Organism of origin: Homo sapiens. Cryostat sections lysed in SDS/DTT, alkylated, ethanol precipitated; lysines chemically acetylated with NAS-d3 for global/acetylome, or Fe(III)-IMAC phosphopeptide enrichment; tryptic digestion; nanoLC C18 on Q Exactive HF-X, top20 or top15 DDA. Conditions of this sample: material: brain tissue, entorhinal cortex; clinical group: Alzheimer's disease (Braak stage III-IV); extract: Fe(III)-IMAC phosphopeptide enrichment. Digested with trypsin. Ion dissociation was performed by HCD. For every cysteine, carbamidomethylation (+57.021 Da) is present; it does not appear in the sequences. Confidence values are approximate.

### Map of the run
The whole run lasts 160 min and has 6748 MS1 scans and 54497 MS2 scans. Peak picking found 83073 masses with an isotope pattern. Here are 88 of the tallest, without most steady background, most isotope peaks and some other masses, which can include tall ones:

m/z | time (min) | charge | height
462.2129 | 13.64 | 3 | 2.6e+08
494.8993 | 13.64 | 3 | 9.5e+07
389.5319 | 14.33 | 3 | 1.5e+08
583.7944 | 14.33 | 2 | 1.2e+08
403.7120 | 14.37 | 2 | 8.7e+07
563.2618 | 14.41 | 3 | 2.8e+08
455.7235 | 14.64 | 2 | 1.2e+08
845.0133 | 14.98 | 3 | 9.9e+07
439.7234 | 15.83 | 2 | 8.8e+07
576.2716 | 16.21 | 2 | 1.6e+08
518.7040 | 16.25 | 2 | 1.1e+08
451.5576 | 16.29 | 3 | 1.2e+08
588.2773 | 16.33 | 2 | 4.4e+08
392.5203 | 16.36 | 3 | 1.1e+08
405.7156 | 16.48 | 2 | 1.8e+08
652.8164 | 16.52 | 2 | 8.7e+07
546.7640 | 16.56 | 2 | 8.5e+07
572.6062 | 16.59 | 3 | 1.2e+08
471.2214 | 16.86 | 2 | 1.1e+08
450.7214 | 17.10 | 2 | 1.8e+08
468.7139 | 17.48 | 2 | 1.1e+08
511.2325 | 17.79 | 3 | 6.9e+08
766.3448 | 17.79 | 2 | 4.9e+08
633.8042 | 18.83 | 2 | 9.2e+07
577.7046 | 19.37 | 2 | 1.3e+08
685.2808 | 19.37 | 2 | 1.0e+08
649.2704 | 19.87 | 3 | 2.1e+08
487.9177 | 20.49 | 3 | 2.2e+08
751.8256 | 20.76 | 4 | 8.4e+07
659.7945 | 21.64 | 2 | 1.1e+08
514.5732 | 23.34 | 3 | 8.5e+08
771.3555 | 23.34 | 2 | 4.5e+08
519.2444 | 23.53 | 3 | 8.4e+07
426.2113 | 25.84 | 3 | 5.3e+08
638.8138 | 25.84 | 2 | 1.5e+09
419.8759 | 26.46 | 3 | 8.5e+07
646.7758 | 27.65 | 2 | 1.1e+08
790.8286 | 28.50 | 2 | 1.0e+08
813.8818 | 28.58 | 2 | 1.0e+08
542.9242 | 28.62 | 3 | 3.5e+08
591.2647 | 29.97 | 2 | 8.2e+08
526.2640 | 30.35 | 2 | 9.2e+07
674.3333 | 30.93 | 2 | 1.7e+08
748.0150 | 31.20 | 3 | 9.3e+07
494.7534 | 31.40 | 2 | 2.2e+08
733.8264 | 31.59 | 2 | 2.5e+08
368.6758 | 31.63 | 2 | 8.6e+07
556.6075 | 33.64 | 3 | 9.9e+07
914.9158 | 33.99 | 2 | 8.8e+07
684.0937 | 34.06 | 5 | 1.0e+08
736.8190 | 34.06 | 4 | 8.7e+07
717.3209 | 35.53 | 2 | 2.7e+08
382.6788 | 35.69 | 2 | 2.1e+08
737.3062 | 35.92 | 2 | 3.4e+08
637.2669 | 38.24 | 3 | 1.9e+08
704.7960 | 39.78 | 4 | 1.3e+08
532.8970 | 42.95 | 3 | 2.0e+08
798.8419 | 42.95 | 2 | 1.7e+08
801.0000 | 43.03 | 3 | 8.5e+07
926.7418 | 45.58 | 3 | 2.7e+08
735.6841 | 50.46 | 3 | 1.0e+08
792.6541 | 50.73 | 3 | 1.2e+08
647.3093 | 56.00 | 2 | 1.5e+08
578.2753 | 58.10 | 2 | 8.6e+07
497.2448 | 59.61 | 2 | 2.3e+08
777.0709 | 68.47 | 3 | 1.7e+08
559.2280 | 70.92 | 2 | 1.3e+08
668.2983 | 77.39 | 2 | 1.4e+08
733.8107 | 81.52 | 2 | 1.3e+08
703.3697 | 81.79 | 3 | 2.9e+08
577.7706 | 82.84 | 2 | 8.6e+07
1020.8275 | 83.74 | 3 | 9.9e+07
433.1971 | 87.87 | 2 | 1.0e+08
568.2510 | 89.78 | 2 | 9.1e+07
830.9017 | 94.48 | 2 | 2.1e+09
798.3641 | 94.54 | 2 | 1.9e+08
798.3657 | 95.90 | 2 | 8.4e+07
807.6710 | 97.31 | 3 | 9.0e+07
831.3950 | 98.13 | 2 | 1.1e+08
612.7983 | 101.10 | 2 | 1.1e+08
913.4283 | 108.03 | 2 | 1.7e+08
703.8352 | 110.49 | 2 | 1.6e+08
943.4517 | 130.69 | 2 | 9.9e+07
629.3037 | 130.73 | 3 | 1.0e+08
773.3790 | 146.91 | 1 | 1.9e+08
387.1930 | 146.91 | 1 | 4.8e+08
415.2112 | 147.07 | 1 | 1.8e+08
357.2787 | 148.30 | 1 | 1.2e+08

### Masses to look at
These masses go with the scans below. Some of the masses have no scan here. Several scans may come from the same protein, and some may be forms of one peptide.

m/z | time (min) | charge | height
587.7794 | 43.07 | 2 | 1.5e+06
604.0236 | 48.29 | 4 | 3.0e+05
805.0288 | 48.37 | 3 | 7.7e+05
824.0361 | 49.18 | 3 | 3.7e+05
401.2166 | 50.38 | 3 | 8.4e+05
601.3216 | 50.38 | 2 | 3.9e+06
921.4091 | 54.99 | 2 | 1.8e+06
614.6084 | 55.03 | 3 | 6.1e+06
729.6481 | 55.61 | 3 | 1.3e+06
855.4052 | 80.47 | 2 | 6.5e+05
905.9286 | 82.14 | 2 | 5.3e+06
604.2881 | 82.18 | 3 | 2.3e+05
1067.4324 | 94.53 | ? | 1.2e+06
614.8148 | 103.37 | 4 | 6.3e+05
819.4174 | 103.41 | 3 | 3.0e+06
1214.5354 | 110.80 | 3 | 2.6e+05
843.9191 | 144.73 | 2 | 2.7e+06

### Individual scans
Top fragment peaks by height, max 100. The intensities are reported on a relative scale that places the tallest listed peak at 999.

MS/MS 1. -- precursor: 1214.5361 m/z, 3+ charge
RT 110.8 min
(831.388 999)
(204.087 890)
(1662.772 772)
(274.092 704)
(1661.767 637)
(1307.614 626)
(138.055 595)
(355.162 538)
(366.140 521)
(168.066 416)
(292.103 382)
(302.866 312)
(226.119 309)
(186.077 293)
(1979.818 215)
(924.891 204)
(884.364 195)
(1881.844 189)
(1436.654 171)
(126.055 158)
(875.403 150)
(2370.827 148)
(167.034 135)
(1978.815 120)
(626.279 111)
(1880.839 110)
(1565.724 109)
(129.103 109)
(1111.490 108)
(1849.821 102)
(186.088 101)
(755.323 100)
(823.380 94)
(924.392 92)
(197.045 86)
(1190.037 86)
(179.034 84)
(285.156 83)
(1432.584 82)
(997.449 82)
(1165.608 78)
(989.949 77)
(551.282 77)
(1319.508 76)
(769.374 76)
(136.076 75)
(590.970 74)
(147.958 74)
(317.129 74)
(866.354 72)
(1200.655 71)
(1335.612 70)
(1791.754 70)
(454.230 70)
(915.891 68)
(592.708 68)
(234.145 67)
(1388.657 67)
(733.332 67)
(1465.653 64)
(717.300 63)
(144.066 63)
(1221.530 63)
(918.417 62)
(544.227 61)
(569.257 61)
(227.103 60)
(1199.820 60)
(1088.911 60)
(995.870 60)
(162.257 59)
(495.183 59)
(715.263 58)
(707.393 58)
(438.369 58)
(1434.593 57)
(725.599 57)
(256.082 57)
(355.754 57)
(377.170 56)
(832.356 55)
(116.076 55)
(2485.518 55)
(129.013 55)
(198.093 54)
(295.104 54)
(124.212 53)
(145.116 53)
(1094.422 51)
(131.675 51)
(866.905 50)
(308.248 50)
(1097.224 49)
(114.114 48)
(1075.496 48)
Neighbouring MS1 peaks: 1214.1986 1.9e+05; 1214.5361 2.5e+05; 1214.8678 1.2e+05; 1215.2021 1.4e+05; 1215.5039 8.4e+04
Rank 1: YVSS(ph)EGTEKEEIMVQGMPQEPVNIEEGDGYSK isolated at M+2
Estimated confidence: 45%
Also possible: YVS(ph)SEGTEKEEIMVQGMPQEPVNIEEGDGYSK isolated at M+2, 40%; YVSSEGT(ph)EKEEIMVQGMPQEPVNIEEGDGYSK isolated at M+2, 10%
Protein: Ankyrin-2 (ANK2, Q01484)
Interpreted peaks (first sequence): 129.103 -> y1-18, 136.076 -> imm. Y, 234.145 -> y2, 285.156 -> internal-VQG, 317.129 -> internal-QGM, 355.162 -> internal-PQE, 454.230 -> y4, 551.282 -> internal-PQEPV, 569.257 -> y5, 626.279 -> y6, 733.332 -> b13-98^2, 755.323 -> y7, 831.388 -> y15^2, 866.354 -> y8-18, 875.403 -> b16-98^2, 884.364 -> y8, 924.392 -> b16^2, 924.891 -> b16^2 13C, 997.449 -> y9, 1111.490 -> y10, 1221.530 -> b11-98, 1307.614 -> y12, 1319.508 -> b11, 1432.584 -> b12, 1436.654 -> y13, 1465.653 -> b13-98, 1661.767 -> y15, 1662.772 -> y15 13C, 1849.821 -> y17, 1880.839 -> b17-98, 1881.844 -> b17-98 13C, 1978.815 -> b17, 1979.818 -> b17 13C

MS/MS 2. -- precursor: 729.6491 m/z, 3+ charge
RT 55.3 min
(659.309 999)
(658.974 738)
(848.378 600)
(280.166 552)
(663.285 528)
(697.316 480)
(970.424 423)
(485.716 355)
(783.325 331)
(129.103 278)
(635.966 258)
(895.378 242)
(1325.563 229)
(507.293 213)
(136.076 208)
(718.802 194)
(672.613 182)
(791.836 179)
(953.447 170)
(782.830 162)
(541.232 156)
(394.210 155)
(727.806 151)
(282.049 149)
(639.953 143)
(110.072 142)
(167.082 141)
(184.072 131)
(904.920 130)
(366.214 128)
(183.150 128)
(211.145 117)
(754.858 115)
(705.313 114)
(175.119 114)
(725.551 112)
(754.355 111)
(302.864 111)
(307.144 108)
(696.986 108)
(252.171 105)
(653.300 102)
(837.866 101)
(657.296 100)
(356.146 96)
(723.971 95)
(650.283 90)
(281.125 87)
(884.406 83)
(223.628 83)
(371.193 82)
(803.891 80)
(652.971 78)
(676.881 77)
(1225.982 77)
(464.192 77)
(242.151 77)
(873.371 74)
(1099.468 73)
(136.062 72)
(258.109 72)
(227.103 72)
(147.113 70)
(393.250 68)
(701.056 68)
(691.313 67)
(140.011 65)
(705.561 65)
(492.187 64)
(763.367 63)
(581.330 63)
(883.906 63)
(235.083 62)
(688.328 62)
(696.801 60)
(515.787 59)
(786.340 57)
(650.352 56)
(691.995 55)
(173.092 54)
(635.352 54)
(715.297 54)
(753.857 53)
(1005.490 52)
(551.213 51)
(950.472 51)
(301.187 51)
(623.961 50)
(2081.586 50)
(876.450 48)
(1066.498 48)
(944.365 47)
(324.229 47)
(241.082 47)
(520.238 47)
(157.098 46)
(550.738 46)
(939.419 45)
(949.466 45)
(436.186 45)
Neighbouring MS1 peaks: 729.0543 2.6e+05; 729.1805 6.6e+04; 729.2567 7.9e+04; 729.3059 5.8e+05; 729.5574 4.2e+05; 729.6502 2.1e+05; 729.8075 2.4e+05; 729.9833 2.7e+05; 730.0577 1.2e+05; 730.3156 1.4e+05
Rank 1: GGS(ph)PIIQEPEEPSEHREES
Estimated confidence: 99%
Protein: Ankyrin-2 (ANK2, Q01484)
Interpreted peaks: 110.072 -> imm. H, 184.072 -> b3-98, 281.125 -> b4-98, 282.049 -> b3, 324.229 -> internal-PII, 356.146 -> internal-EPE, 371.193 -> internal-IQE, 394.210 -> b5-98, 464.192 -> a5, 485.716 -> y8^2, 492.187 -> b5, 507.293 -> b6-98, 520.238 -> y4, 541.232 -> y9-18^2, 581.330 -> internal-PIIQE, 635.352 -> b7-98, 635.966 -> y16^3, 657.296 -> y5, 663.285 -> y11^2, 696.986 -> precursor-98^3, 718.802 -> y12-18^2, 723.971 -> precursor-17^3, 727.806 -> y12^2, 782.830 -> y13-18^2, 783.325 -> y13-17^2, 786.340 -> y6, 791.836 -> y13^2, 848.378 -> y14^2, 873.371 -> y7, 904.920 -> y15^2, 953.447 -> y16^2, 970.424 -> y8, 1099.468 -> y9, 1325.563 -> y11

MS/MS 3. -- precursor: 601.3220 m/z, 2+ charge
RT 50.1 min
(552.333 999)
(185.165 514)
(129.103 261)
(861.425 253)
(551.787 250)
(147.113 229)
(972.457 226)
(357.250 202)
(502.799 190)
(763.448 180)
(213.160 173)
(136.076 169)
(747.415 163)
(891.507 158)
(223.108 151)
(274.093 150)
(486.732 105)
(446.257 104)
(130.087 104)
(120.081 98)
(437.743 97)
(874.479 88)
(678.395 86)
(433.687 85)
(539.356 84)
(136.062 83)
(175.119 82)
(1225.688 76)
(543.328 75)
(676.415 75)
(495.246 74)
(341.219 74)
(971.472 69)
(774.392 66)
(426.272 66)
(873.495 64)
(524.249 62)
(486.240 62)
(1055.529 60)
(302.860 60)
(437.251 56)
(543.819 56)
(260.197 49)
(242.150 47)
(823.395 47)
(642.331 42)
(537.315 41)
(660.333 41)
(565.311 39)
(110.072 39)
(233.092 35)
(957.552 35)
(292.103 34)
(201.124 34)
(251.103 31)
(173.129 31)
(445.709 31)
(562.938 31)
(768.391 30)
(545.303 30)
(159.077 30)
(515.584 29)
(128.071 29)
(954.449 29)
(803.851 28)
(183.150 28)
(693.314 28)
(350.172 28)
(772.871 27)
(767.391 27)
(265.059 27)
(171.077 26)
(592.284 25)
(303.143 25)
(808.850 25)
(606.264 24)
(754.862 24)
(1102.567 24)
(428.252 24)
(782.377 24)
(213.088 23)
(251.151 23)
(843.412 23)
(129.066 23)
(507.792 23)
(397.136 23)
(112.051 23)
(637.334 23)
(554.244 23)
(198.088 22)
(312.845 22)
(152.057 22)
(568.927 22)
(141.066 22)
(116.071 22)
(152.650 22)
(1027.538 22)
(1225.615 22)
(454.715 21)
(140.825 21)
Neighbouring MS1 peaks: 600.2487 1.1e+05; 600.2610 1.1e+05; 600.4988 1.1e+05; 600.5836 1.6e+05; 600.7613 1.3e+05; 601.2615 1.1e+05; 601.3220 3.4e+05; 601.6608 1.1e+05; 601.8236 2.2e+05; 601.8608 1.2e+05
Rank 1: VLQSHIS(ph)PLK
Estimated confidence: 99%
Protein: Disks large homolog 2 (DLG2, Q15700)
Interpreted peaks: 110.072 -> imm. H, 129.103 -> y1-18, 130.087 -> y1-17, 147.113 -> y1, 185.165 -> a2, 213.160 -> b2, 242.150 -> internal-LQ, 251.151 -> internal-HI, 260.197 -> y2, 265.059 -> internal-S(ph)P, 341.219 -> b3, 357.250 -> y3, 426.272 -> y4-98, 428.252 -> b4, 446.257 -> y8-98^2, 486.240 -> y8-18^2, 486.732 -> y8-17^2, 495.246 -> y8^2, 502.799 -> y9-98^2, 524.249 -> y4, 537.315 -> a5, 539.356 -> y5-98, 551.787 -> y9^2, 552.333 -> precursor-98^2, 565.311 -> b5, 637.334 -> y5, 676.415 -> y6-98, 678.395 -> b6, 747.415 -> b7-98, 763.448 -> y7-98, 774.392 -> y6, 843.412 -> y7-18, 861.425 -> y7, 891.507 -> y8-98, 957.552 -> b9-98, 971.472 -> y8-18, 972.457 -> y8-17, 1027.538 -> a9, 1055.529 -> b9, 1102.567 -> y9

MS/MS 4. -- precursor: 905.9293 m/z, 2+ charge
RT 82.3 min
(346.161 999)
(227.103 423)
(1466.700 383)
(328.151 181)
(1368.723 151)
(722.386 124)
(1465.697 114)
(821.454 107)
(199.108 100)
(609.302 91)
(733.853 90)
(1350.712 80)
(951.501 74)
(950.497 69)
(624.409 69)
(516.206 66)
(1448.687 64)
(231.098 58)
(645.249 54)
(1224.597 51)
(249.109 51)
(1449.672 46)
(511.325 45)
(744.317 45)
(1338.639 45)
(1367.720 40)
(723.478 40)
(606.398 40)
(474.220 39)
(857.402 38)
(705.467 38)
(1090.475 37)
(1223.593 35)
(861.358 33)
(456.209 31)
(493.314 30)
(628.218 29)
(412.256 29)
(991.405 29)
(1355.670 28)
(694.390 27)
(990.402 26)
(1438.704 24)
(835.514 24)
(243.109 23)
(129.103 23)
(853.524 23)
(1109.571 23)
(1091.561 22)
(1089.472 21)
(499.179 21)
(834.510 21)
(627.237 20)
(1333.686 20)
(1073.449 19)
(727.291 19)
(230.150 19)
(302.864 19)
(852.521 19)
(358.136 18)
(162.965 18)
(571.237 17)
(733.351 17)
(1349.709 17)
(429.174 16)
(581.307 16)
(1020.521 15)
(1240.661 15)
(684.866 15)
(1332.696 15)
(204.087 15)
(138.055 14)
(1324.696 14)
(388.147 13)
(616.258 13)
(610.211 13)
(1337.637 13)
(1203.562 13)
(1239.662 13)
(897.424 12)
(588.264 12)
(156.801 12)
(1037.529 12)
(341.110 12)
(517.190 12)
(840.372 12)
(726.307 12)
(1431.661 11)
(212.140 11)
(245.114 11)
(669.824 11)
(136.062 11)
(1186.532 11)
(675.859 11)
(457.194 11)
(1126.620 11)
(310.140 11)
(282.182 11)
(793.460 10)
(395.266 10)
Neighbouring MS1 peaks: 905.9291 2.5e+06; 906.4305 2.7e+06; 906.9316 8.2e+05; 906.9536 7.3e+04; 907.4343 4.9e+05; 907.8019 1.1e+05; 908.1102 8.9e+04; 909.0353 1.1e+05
Rank 1: KTS(ph)LVIVESADNQPET
Estimated confidence: 95%
Also possible: KT(ph)SLVIVESADNQPET, 5%
Protein: Ankyrin-2 (ANK2, Q01484)
Interpreted peaks (first sequence): 199.108 -> internal-PE-28, 212.140 -> b2-18, 227.103 -> internal-PE, 230.150 -> b2, 231.098 -> y2-18, 243.109 -> internal-NQ, 249.109 -> y2, 328.151 -> y3-18, 346.161 -> y3, 358.136 -> internal-DNQ, 388.147 -> internal-SADN, 412.256 -> b4-98, 429.174 -> internal-ADNQ, 456.209 -> y4-18, 457.194 -> y4-17, 474.220 -> y4, 511.325 -> b5-98, 571.237 -> y5-17, 581.307 -> a5, 588.264 -> y5, 609.302 -> b5, 624.409 -> b6-98, 694.390 -> a6, 722.386 -> b6, 723.478 -> b7-98, 733.351 -> b13^2, 793.460 -> a7, 821.454 -> b7, 852.521 -> b8-98, 861.358 -> y8, 950.497 -> b8, 951.501 -> b8 13C, 990.402 -> y9, 991.405 -> y9 13C, 1037.529 -> b9, 1089.472 -> y10, 1223.593 -> b11, 1224.597 -> b11 13C, 1239.662 -> b12-98, 1240.661 -> b12-98 13C, 1337.637 -> b12, 1367.720 -> b13-98, 1465.697 -> b13

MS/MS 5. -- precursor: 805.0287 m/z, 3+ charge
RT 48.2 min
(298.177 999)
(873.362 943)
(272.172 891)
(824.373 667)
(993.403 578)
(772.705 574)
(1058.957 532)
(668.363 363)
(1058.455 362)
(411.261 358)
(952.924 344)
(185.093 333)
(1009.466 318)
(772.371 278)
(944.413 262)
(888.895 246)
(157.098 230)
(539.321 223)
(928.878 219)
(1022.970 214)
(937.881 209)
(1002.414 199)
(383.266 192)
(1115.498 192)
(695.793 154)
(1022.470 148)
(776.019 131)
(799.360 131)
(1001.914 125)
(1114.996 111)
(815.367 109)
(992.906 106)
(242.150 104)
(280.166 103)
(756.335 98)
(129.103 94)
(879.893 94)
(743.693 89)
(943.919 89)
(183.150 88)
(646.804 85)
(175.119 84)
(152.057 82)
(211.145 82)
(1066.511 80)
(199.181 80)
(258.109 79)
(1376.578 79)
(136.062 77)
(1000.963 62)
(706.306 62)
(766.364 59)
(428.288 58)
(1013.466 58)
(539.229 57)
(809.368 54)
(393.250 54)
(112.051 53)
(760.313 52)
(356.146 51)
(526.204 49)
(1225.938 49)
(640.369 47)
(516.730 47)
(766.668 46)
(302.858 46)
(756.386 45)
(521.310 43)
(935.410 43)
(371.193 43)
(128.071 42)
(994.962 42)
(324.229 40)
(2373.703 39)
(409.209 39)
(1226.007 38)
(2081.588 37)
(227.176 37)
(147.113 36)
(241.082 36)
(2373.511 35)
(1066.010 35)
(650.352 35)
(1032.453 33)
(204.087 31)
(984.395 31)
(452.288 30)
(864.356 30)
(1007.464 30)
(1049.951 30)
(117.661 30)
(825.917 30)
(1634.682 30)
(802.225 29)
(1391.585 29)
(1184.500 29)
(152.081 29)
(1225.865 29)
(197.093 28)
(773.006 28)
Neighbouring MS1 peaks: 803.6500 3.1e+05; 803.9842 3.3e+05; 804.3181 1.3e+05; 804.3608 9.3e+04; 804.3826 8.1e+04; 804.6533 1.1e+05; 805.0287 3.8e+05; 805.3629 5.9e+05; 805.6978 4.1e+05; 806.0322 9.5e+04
Rank 1: SPIIQEPEEPSEHREESS(ph)PR
Estimated confidence: 90%
Also possible: SPIIQEPEEPSEHREES(ph)SPR, 5%
Protein: Ankyrin-2 (ANK2, Q01484)
Interpreted peaks (first sequence): 157.098 -> a2, 175.119 -> y1, 183.150 -> internal-PI-28, 185.093 -> b2, 199.181 -> internal-II-28, 211.145 -> internal-PI, 227.176 -> internal-II, 242.150 -> internal-IQ, 258.109 -> internal-QE, 272.172 -> y2, 280.166 -> b3-18, 298.177 -> b3, 324.229 -> internal-PII, 356.146 -> internal-EPE, 371.193 -> internal-IQE, 383.266 -> a4, 393.250 -> b4-18, 411.261 -> b4, 452.288 -> internal-PIIQ, 521.310 -> b5-18, 526.204 -> y4, 539.229 -> y8^2, 539.321 -> b5, 640.369 -> a6, 646.804 -> y11-98^2, 650.352 -> b6-18, 668.363 -> b6, 695.793 -> y11^2, 760.313 -> y12^2, 772.371 -> precursor-98^3, 772.705 -> precursor-98^3 13C, 776.019 -> y19^3, 799.360 -> precursor-17^3, 824.373 -> y14-98^2, 864.356 -> y14-18^2, 873.362 -> y14^2, 888.895 -> y15-98^2, 928.878 -> y15-18^2, 937.881 -> y15^2, 952.924 -> y16-98^2, 992.906 -> y16-18^2, 993.403 -> y16-17^2, 1001.914 -> y16^2, 1002.414 -> y16^2 13C, 1009.466 -> y17-98^2, 1022.470 -> b18-98^2, 1022.970 -> b18-98^2 13C, 1049.951 -> y17-17^2, 1058.455 -> y17^2, 1058.957 -> y17^2 13C, 1066.010 -> y18-98^2, 1066.511 -> y18-98^2 13C, 1114.996 -> y18^2, 1115.498 -> y18^2 13C

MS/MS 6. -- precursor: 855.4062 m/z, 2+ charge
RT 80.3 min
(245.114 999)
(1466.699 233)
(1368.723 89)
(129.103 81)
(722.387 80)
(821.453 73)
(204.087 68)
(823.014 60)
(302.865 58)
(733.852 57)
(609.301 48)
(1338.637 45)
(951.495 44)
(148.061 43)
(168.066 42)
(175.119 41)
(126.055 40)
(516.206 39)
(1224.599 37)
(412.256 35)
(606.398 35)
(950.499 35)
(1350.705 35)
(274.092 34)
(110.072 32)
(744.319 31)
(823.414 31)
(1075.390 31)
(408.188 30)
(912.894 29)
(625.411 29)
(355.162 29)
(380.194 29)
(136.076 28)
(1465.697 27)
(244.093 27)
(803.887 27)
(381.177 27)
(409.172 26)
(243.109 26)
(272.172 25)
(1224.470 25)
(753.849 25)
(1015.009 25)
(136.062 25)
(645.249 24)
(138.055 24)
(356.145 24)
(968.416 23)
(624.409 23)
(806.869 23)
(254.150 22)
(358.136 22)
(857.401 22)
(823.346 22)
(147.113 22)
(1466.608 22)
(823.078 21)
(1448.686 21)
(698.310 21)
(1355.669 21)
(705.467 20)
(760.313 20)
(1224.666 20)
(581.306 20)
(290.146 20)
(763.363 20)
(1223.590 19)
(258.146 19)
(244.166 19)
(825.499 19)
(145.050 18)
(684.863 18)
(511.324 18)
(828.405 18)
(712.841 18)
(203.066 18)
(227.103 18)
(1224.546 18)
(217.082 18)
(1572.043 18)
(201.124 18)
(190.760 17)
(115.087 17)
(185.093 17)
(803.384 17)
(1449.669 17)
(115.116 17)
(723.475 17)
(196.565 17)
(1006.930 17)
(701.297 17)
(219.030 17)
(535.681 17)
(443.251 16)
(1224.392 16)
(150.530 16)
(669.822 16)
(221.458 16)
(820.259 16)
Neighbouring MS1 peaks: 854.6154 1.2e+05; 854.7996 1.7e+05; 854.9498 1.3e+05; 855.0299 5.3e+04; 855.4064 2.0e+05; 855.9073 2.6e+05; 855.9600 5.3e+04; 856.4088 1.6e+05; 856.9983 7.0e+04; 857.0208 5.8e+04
Relative to scan 4, this peptide measures about 101.05 Da lighter. Shared peaks include that scan's b5, b6, b7, b8, b11 and b13. Moved by the same mass: that scan's y2 to 148.061 (y1 here), y3 to 245.114 (y2 here), y8 to 760.313 (y7 here).
Rank 1: KTS(ph)LVIVESADNQPE
Estimated confidence: 70%
Also possible: KT(ph)SLVIVESADNQPE, 25%
Protein: Ankyrin-2 (ANK2, Q01484)
Interpreted peaks (first sequence): 148.061 -> y1, 227.103 -> y2-18, 245.114 -> y2, 355.162 -> y3-18, 356.145 -> y3-17, 358.136 -> internal-DNQ, 412.256 -> b4-98, 511.324 -> b5-98, 581.306 -> a5, 609.301 -> b5, 624.409 -> b6-98, 722.387 -> b6, 723.475 -> b7-98, 760.313 -> y7, 821.453 -> b7, 950.499 -> b8, 1223.590 -> b11, 1465.697 -> b13

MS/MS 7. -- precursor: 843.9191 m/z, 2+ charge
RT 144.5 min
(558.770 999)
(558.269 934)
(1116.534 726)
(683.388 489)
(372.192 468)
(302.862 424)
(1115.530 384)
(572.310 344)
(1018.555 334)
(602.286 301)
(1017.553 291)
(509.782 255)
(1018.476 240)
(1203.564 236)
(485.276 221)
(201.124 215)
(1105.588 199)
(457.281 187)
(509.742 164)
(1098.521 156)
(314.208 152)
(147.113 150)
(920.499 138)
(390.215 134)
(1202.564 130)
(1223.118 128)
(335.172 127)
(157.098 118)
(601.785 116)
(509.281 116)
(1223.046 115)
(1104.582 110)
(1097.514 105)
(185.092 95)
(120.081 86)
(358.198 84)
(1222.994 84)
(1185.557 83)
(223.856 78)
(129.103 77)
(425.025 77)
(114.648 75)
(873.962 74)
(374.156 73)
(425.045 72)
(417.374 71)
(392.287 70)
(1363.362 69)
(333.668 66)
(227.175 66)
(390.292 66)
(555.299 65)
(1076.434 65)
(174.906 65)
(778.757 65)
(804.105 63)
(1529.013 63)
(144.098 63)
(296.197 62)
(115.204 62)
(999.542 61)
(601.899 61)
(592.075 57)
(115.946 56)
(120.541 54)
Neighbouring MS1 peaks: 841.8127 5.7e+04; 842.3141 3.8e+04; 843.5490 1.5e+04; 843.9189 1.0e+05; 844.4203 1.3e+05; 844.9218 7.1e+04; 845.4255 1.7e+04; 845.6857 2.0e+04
Rank 1: (pyro)-QFLISPPAS(ph)PPVGWK
Estimated confidence: 99%
Protein: Calcipressin-1 (RCAN1, P53805) (or a close relative)
Interpreted peaks: 120.081 -> imm. F, 129.103 -> y1-18, 147.113 -> y1, 157.098 -> internal-VG, 185.092 -> internal-SP, 201.124 -> internal-IS, 227.175 -> internal-LI, 296.197 -> internal-LIS-18, 314.208 -> internal-LIS, 372.192 -> b3, 390.215 -> y3, 457.281 -> a4, 485.276 -> b4, 509.281 -> y10-98^2, 509.742 -> y9^2, 558.269 -> y10^2, 558.770 -> y10^2 13C, 572.310 -> b5, 601.785 -> y11^2, 683.388 -> y6, 920.499 -> y9-98, 1017.553 -> y10-98, 1018.476 -> y9, 1018.555 -> y10-98 13C, 1097.514 -> y10-18, 1104.582 -> y11-98, 1115.530 -> y10, 1202.564 -> y11

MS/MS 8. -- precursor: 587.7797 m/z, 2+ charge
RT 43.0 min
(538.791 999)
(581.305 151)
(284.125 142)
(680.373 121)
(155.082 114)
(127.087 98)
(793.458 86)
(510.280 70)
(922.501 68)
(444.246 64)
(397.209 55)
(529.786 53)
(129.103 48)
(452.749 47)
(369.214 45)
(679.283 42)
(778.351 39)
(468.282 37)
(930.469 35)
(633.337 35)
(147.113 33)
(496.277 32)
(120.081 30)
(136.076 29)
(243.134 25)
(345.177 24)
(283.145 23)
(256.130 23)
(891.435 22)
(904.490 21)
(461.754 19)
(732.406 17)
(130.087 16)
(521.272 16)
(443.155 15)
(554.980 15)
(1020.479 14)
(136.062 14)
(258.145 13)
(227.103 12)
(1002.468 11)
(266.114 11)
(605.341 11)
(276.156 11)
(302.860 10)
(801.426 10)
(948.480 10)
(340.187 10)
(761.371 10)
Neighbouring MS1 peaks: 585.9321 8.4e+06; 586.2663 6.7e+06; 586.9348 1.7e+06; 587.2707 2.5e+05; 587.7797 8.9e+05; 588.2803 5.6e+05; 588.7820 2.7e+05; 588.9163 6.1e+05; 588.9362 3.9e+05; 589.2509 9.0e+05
Rank 1: GPELVHVS(ph)EK
Estimated confidence: 99%
Protein: Disks large homolog 2 (DLG2, Q15700) (or a close relative)
Interpreted peaks: 127.087 -> a2, 129.103 -> y1-18, 130.087 -> y1-17, 147.113 -> y1, 155.082 -> b2, 227.103 -> internal-PE, 243.134 -> internal-EL, 256.130 -> a3, 258.145 -> y2-18, 266.114 -> b3-18, 276.156 -> y2, 284.125 -> b3, 340.187 -> internal-PEL, 345.177 -> y3-98, 369.214 -> a4, 397.209 -> b4, 443.155 -> y3, 444.246 -> y4-98, 461.754 -> y8-98^2, 468.282 -> a5, 496.277 -> b5, 510.280 -> y9-98^2, 538.791 -> precursor-98^2, 581.305 -> y5-98, 605.341 -> a6, 633.337 -> b6, 679.283 -> y5, 680.373 -> y6-98, 732.406 -> b7, 778.351 -> y6, 793.458 -> y7-98, 801.426 -> b8-98, 891.435 -> y7, 922.501 -> y8-98, 930.469 -> b9-98, 1002.468 -> y8-18, 1020.479 -> y8

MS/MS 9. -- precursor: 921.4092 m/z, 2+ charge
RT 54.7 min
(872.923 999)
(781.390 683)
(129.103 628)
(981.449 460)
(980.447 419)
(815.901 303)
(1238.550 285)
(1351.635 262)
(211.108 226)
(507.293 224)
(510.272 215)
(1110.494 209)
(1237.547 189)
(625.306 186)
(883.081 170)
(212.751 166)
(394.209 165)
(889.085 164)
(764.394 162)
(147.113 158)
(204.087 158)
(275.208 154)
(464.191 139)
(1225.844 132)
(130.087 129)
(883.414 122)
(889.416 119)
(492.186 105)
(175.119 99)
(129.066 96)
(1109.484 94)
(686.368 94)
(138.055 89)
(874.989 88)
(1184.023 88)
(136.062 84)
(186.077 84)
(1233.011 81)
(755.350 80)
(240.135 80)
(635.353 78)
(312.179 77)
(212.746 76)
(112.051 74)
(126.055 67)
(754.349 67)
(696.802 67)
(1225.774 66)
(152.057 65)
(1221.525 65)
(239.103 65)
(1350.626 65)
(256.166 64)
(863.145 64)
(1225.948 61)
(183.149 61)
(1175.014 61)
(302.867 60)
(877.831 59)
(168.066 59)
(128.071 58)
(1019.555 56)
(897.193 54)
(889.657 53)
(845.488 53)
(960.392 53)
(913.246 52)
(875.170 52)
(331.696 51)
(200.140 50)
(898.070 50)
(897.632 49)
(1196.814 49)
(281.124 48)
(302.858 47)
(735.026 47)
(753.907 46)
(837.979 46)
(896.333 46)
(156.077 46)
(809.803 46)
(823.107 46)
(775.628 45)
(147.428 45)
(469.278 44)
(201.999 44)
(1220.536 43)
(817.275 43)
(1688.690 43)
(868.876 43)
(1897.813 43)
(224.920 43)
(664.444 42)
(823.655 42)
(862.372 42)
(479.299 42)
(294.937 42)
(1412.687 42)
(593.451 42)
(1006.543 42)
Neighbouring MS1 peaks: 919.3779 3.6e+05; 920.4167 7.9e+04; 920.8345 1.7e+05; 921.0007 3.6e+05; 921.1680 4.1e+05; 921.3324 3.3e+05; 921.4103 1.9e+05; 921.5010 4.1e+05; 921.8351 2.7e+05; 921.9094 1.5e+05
Compared with scan 2, this peptide measures about 345.12 Da lighter. Shared peaks include scan 2's b5. Shifted by that mass: that scan's y4 to 175.119 (y1 here), y5 to 312.179 (y2 here), y8 to 625.306 (y5 here), y9 to 754.349 (y6 here), y11 to 980.447 (y8 here).
Rank 1: GGS(ph)PIIQEPEEPSEHR
Estimated confidence: 99%
Protein: Ankyrin-2 (ANK2, Q01484)
Interpreted peaks: 175.119 -> y1, 281.124 -> b4-98, 312.179 -> y2, 394.209 -> b5-98, 464.191 -> a5, 492.186 -> b5, 507.293 -> b6-98, 625.306 -> y5, 635.353 -> b7-98, 754.349 -> y6, 764.394 -> b8-98, 862.372 -> b8, 980.447 -> y8, 981.449 -> y8 13C, 1109.484 -> y9, 1237.547 -> y10, 1238.550 -> y10 13C, 1350.626 -> y11

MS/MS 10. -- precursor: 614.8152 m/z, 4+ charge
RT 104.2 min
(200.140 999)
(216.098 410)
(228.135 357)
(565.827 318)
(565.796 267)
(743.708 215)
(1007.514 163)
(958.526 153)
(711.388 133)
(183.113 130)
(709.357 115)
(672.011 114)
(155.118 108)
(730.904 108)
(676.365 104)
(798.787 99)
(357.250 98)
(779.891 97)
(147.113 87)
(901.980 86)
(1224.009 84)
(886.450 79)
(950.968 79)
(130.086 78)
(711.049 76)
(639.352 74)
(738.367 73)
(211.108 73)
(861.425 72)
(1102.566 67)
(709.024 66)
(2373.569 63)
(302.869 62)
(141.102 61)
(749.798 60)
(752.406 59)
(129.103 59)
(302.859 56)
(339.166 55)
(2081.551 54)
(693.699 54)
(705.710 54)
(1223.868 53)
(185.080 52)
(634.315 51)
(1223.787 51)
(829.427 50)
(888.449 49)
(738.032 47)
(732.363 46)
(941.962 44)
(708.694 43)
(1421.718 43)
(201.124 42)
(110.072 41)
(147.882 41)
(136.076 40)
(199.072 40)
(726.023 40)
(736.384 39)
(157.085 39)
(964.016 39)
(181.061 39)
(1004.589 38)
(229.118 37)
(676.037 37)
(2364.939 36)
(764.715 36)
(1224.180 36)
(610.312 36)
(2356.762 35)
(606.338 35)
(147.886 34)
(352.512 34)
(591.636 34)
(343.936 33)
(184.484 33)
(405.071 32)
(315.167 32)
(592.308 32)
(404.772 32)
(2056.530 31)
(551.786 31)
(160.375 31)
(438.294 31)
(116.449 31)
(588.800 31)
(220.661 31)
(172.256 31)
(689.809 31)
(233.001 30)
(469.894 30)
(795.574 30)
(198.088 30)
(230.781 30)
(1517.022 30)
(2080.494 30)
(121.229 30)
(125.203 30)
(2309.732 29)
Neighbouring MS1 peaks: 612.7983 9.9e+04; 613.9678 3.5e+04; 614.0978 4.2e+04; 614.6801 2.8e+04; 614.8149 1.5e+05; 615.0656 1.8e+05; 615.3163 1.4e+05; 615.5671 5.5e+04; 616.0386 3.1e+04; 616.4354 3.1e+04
Compared with scan 3, this peptide measures about 1254.60 Da heavier. Shared peaks include that scan's y1, y3, y7, y9 and y9^2.
Rank 1: NLSQIENVHGYVLQSHIS(ph)PLK
Estimated confidence: 85%
Also possible: NLSQIENVHGYVLQS(ph)HISPLK, 10%
Protein: Disks large homolog 2 (DLG2, Q15700)
Interpreted peaks (first sequence): 110.072 -> imm. H, 129.103 -> y1-18, 130.086 -> y1-17, 136.076 -> imm. Y, 147.113 -> y1, 183.113 -> internal-LS-18, 198.088 -> internal-SQ-18, 200.140 -> a2, 201.124 -> internal-LS, 211.108 -> b2-17, 216.098 -> internal-SQ, 228.135 -> b2, 315.167 -> b3, 357.250 -> y3, 551.786 -> y9^2, 610.312 -> precursor-18^4, 634.315 -> y16^3, 672.011 -> y17^3, 730.904 -> y13-98^2, 743.708 -> y19^3, 779.891 -> y13^2, 829.427 -> y14^2, 861.425 -> y7, 886.450 -> y15^2, 901.980 -> y16-98^2, 941.962 -> y16-18^2, 950.968 -> y16^2, 958.526 -> y17-98^2, 1004.589 -> y9-98, 1007.514 -> y17^2, 1102.566 -> y9, 1421.718 -> y12

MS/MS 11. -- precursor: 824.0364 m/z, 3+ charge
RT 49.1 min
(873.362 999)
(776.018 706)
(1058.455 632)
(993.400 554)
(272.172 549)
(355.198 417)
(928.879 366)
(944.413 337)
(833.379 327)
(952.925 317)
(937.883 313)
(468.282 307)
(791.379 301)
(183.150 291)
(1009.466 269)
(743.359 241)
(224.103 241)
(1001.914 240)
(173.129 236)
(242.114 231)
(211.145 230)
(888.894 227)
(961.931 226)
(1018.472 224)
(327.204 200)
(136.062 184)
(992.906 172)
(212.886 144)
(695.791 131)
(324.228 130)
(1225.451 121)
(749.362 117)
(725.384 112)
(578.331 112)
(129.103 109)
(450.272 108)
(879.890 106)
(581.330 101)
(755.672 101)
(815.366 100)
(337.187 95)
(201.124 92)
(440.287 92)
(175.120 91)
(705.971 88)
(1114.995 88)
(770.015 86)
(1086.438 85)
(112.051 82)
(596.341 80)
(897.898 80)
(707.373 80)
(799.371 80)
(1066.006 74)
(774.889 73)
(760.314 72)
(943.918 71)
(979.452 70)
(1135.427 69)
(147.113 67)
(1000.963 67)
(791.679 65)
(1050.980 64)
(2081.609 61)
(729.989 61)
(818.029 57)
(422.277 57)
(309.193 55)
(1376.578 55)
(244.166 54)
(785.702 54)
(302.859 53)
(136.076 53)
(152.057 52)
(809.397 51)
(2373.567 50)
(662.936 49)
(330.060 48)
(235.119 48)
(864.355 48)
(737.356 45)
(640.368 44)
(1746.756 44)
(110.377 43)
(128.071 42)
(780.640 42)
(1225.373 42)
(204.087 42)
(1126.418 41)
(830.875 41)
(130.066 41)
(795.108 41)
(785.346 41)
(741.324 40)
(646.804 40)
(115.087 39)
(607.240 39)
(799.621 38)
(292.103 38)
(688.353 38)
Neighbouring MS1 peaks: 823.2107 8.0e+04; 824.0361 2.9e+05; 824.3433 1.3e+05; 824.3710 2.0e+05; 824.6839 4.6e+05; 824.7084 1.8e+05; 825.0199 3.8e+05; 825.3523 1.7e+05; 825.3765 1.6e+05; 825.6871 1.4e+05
Compared with scan 5, this peptide measures about 57.02 Da heavier. Shared peaks include that scan's y11^2, y12^2, y14^2, y15^2, y16^2, y17^2, y18^2 and y19^3. Shifted by that mass: that scan's b2 to 242.114 (b3 here), b3 to 355.198 (b4 here), b4 to 468.282 (b5 here), b5 to 596.341 (b6 here), b6 to 725.384 (b7 here).
Rank 1: GSPIIQEPEEPSEHREESS(ph)PR
Estimated confidence: 85%
Also possible: GSPIIQEPEEPS(ph)EHREESSPR, 10%; GSPIIQEPEEPSEHREES(ph)SPR, 5%
Protein: Ankyrin-2 (ANK2, Q01484)
Interpreted peaks (first sequence): 175.120 -> y1, 183.150 -> internal-PI-28, 211.145 -> internal-PI, 224.103 -> b3-18, 242.114 -> b3, 272.172 -> y2, 324.228 -> internal-PII, 327.204 -> a4, 337.187 -> b4-18, 355.198 -> b4, 440.287 -> a5, 450.272 -> b5-18, 468.282 -> b5, 578.331 -> b6-18, 581.330 -> internal-PIIQE, 596.341 -> b6, 646.804 -> y11-98^2, 695.791 -> y11^2, 707.373 -> b7-18, 725.384 -> b7, 760.314 -> y12^2, 776.018 -> y19^3, 791.379 -> precursor-98^3, 818.029 -> precursor-18^3, 864.355 -> y14-18^2, 873.362 -> y14^2, 888.894 -> y15-98^2, 928.879 -> y15-18^2, 937.883 -> y15^2, 952.925 -> y16-98^2, 992.906 -> y16-18^2, 993.400 -> y16-17^2, 1001.914 -> y16^2, 1009.466 -> y17-98^2, 1050.980 -> b19-98^2, 1058.455 -> y17^2, 1066.006 -> y18-98^2, 1114.995 -> y18^2

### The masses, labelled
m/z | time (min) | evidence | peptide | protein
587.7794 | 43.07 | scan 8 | GPELVHVS(ph)EK | DLG2 (or a close relative)
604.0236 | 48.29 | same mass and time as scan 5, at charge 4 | SPIIQEPEEPSEHREESS(ph)PR (site uncertain) | ANK2
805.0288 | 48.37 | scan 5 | SPIIQEPEEPSEHREESS(ph)PR (site uncertain) | ANK2
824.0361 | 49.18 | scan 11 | GSPIIQEPEEPSEHREESS(ph)PR (site uncertain) | ANK2
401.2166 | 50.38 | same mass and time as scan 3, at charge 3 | VLQSHIS(ph)PLK | DLG2
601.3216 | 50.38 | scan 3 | VLQSHIS(ph)PLK | DLG2
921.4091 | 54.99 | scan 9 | GGS(ph)PIIQEPEEPSEHR | ANK2
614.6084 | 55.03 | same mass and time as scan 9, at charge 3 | GGS(ph)PIIQEPEEPSEHR | ANK2
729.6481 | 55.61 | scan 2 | GGS(ph)PIIQEPEEPSEHREES | ANK2
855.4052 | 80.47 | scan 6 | KTS(ph)LVIVESADNQPE (site uncertain) | ANK2
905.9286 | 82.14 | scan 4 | KTS(ph)LVIVESADNQPET (site uncertain) | ANK2
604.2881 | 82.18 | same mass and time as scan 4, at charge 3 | KTS(ph)LVIVESADNQPET (site uncertain) | ANK2
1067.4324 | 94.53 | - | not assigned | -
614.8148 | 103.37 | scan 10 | NLSQIENVHGYVLQSHIS(ph)PLK (site uncertain) | DLG2
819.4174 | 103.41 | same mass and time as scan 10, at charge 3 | NLSQIENVHGYVLQSHIS(ph)PLK (site uncertain) | DLG2
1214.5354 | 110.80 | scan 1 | YVSS(ph)EGTEKEEIMVQGMPQEPVNIEEGDGYSK isolated at M+2 (site uncertain) | ANK2
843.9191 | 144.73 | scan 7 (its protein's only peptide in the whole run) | (pyro)-QFLISPPAS(ph)PPVGWK | RCAN1 (or a close relative) (rests on one peptide)

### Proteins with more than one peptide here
- Scans 1, 2, 4, 5, 6, 9 and 11: 7 peptides of Ankyrin-2 (ANK2, Q01484). These scans cover residues 3821-3858 and 3907-3938 of its 3957 residues.
- Scans 3, 8 and 10: 3 peptides of Disks large homolog 2 (DLG2, Q15700). These scans cover residues 38-68 of its 870 residues. 1 of the peptides could also come from a close relative.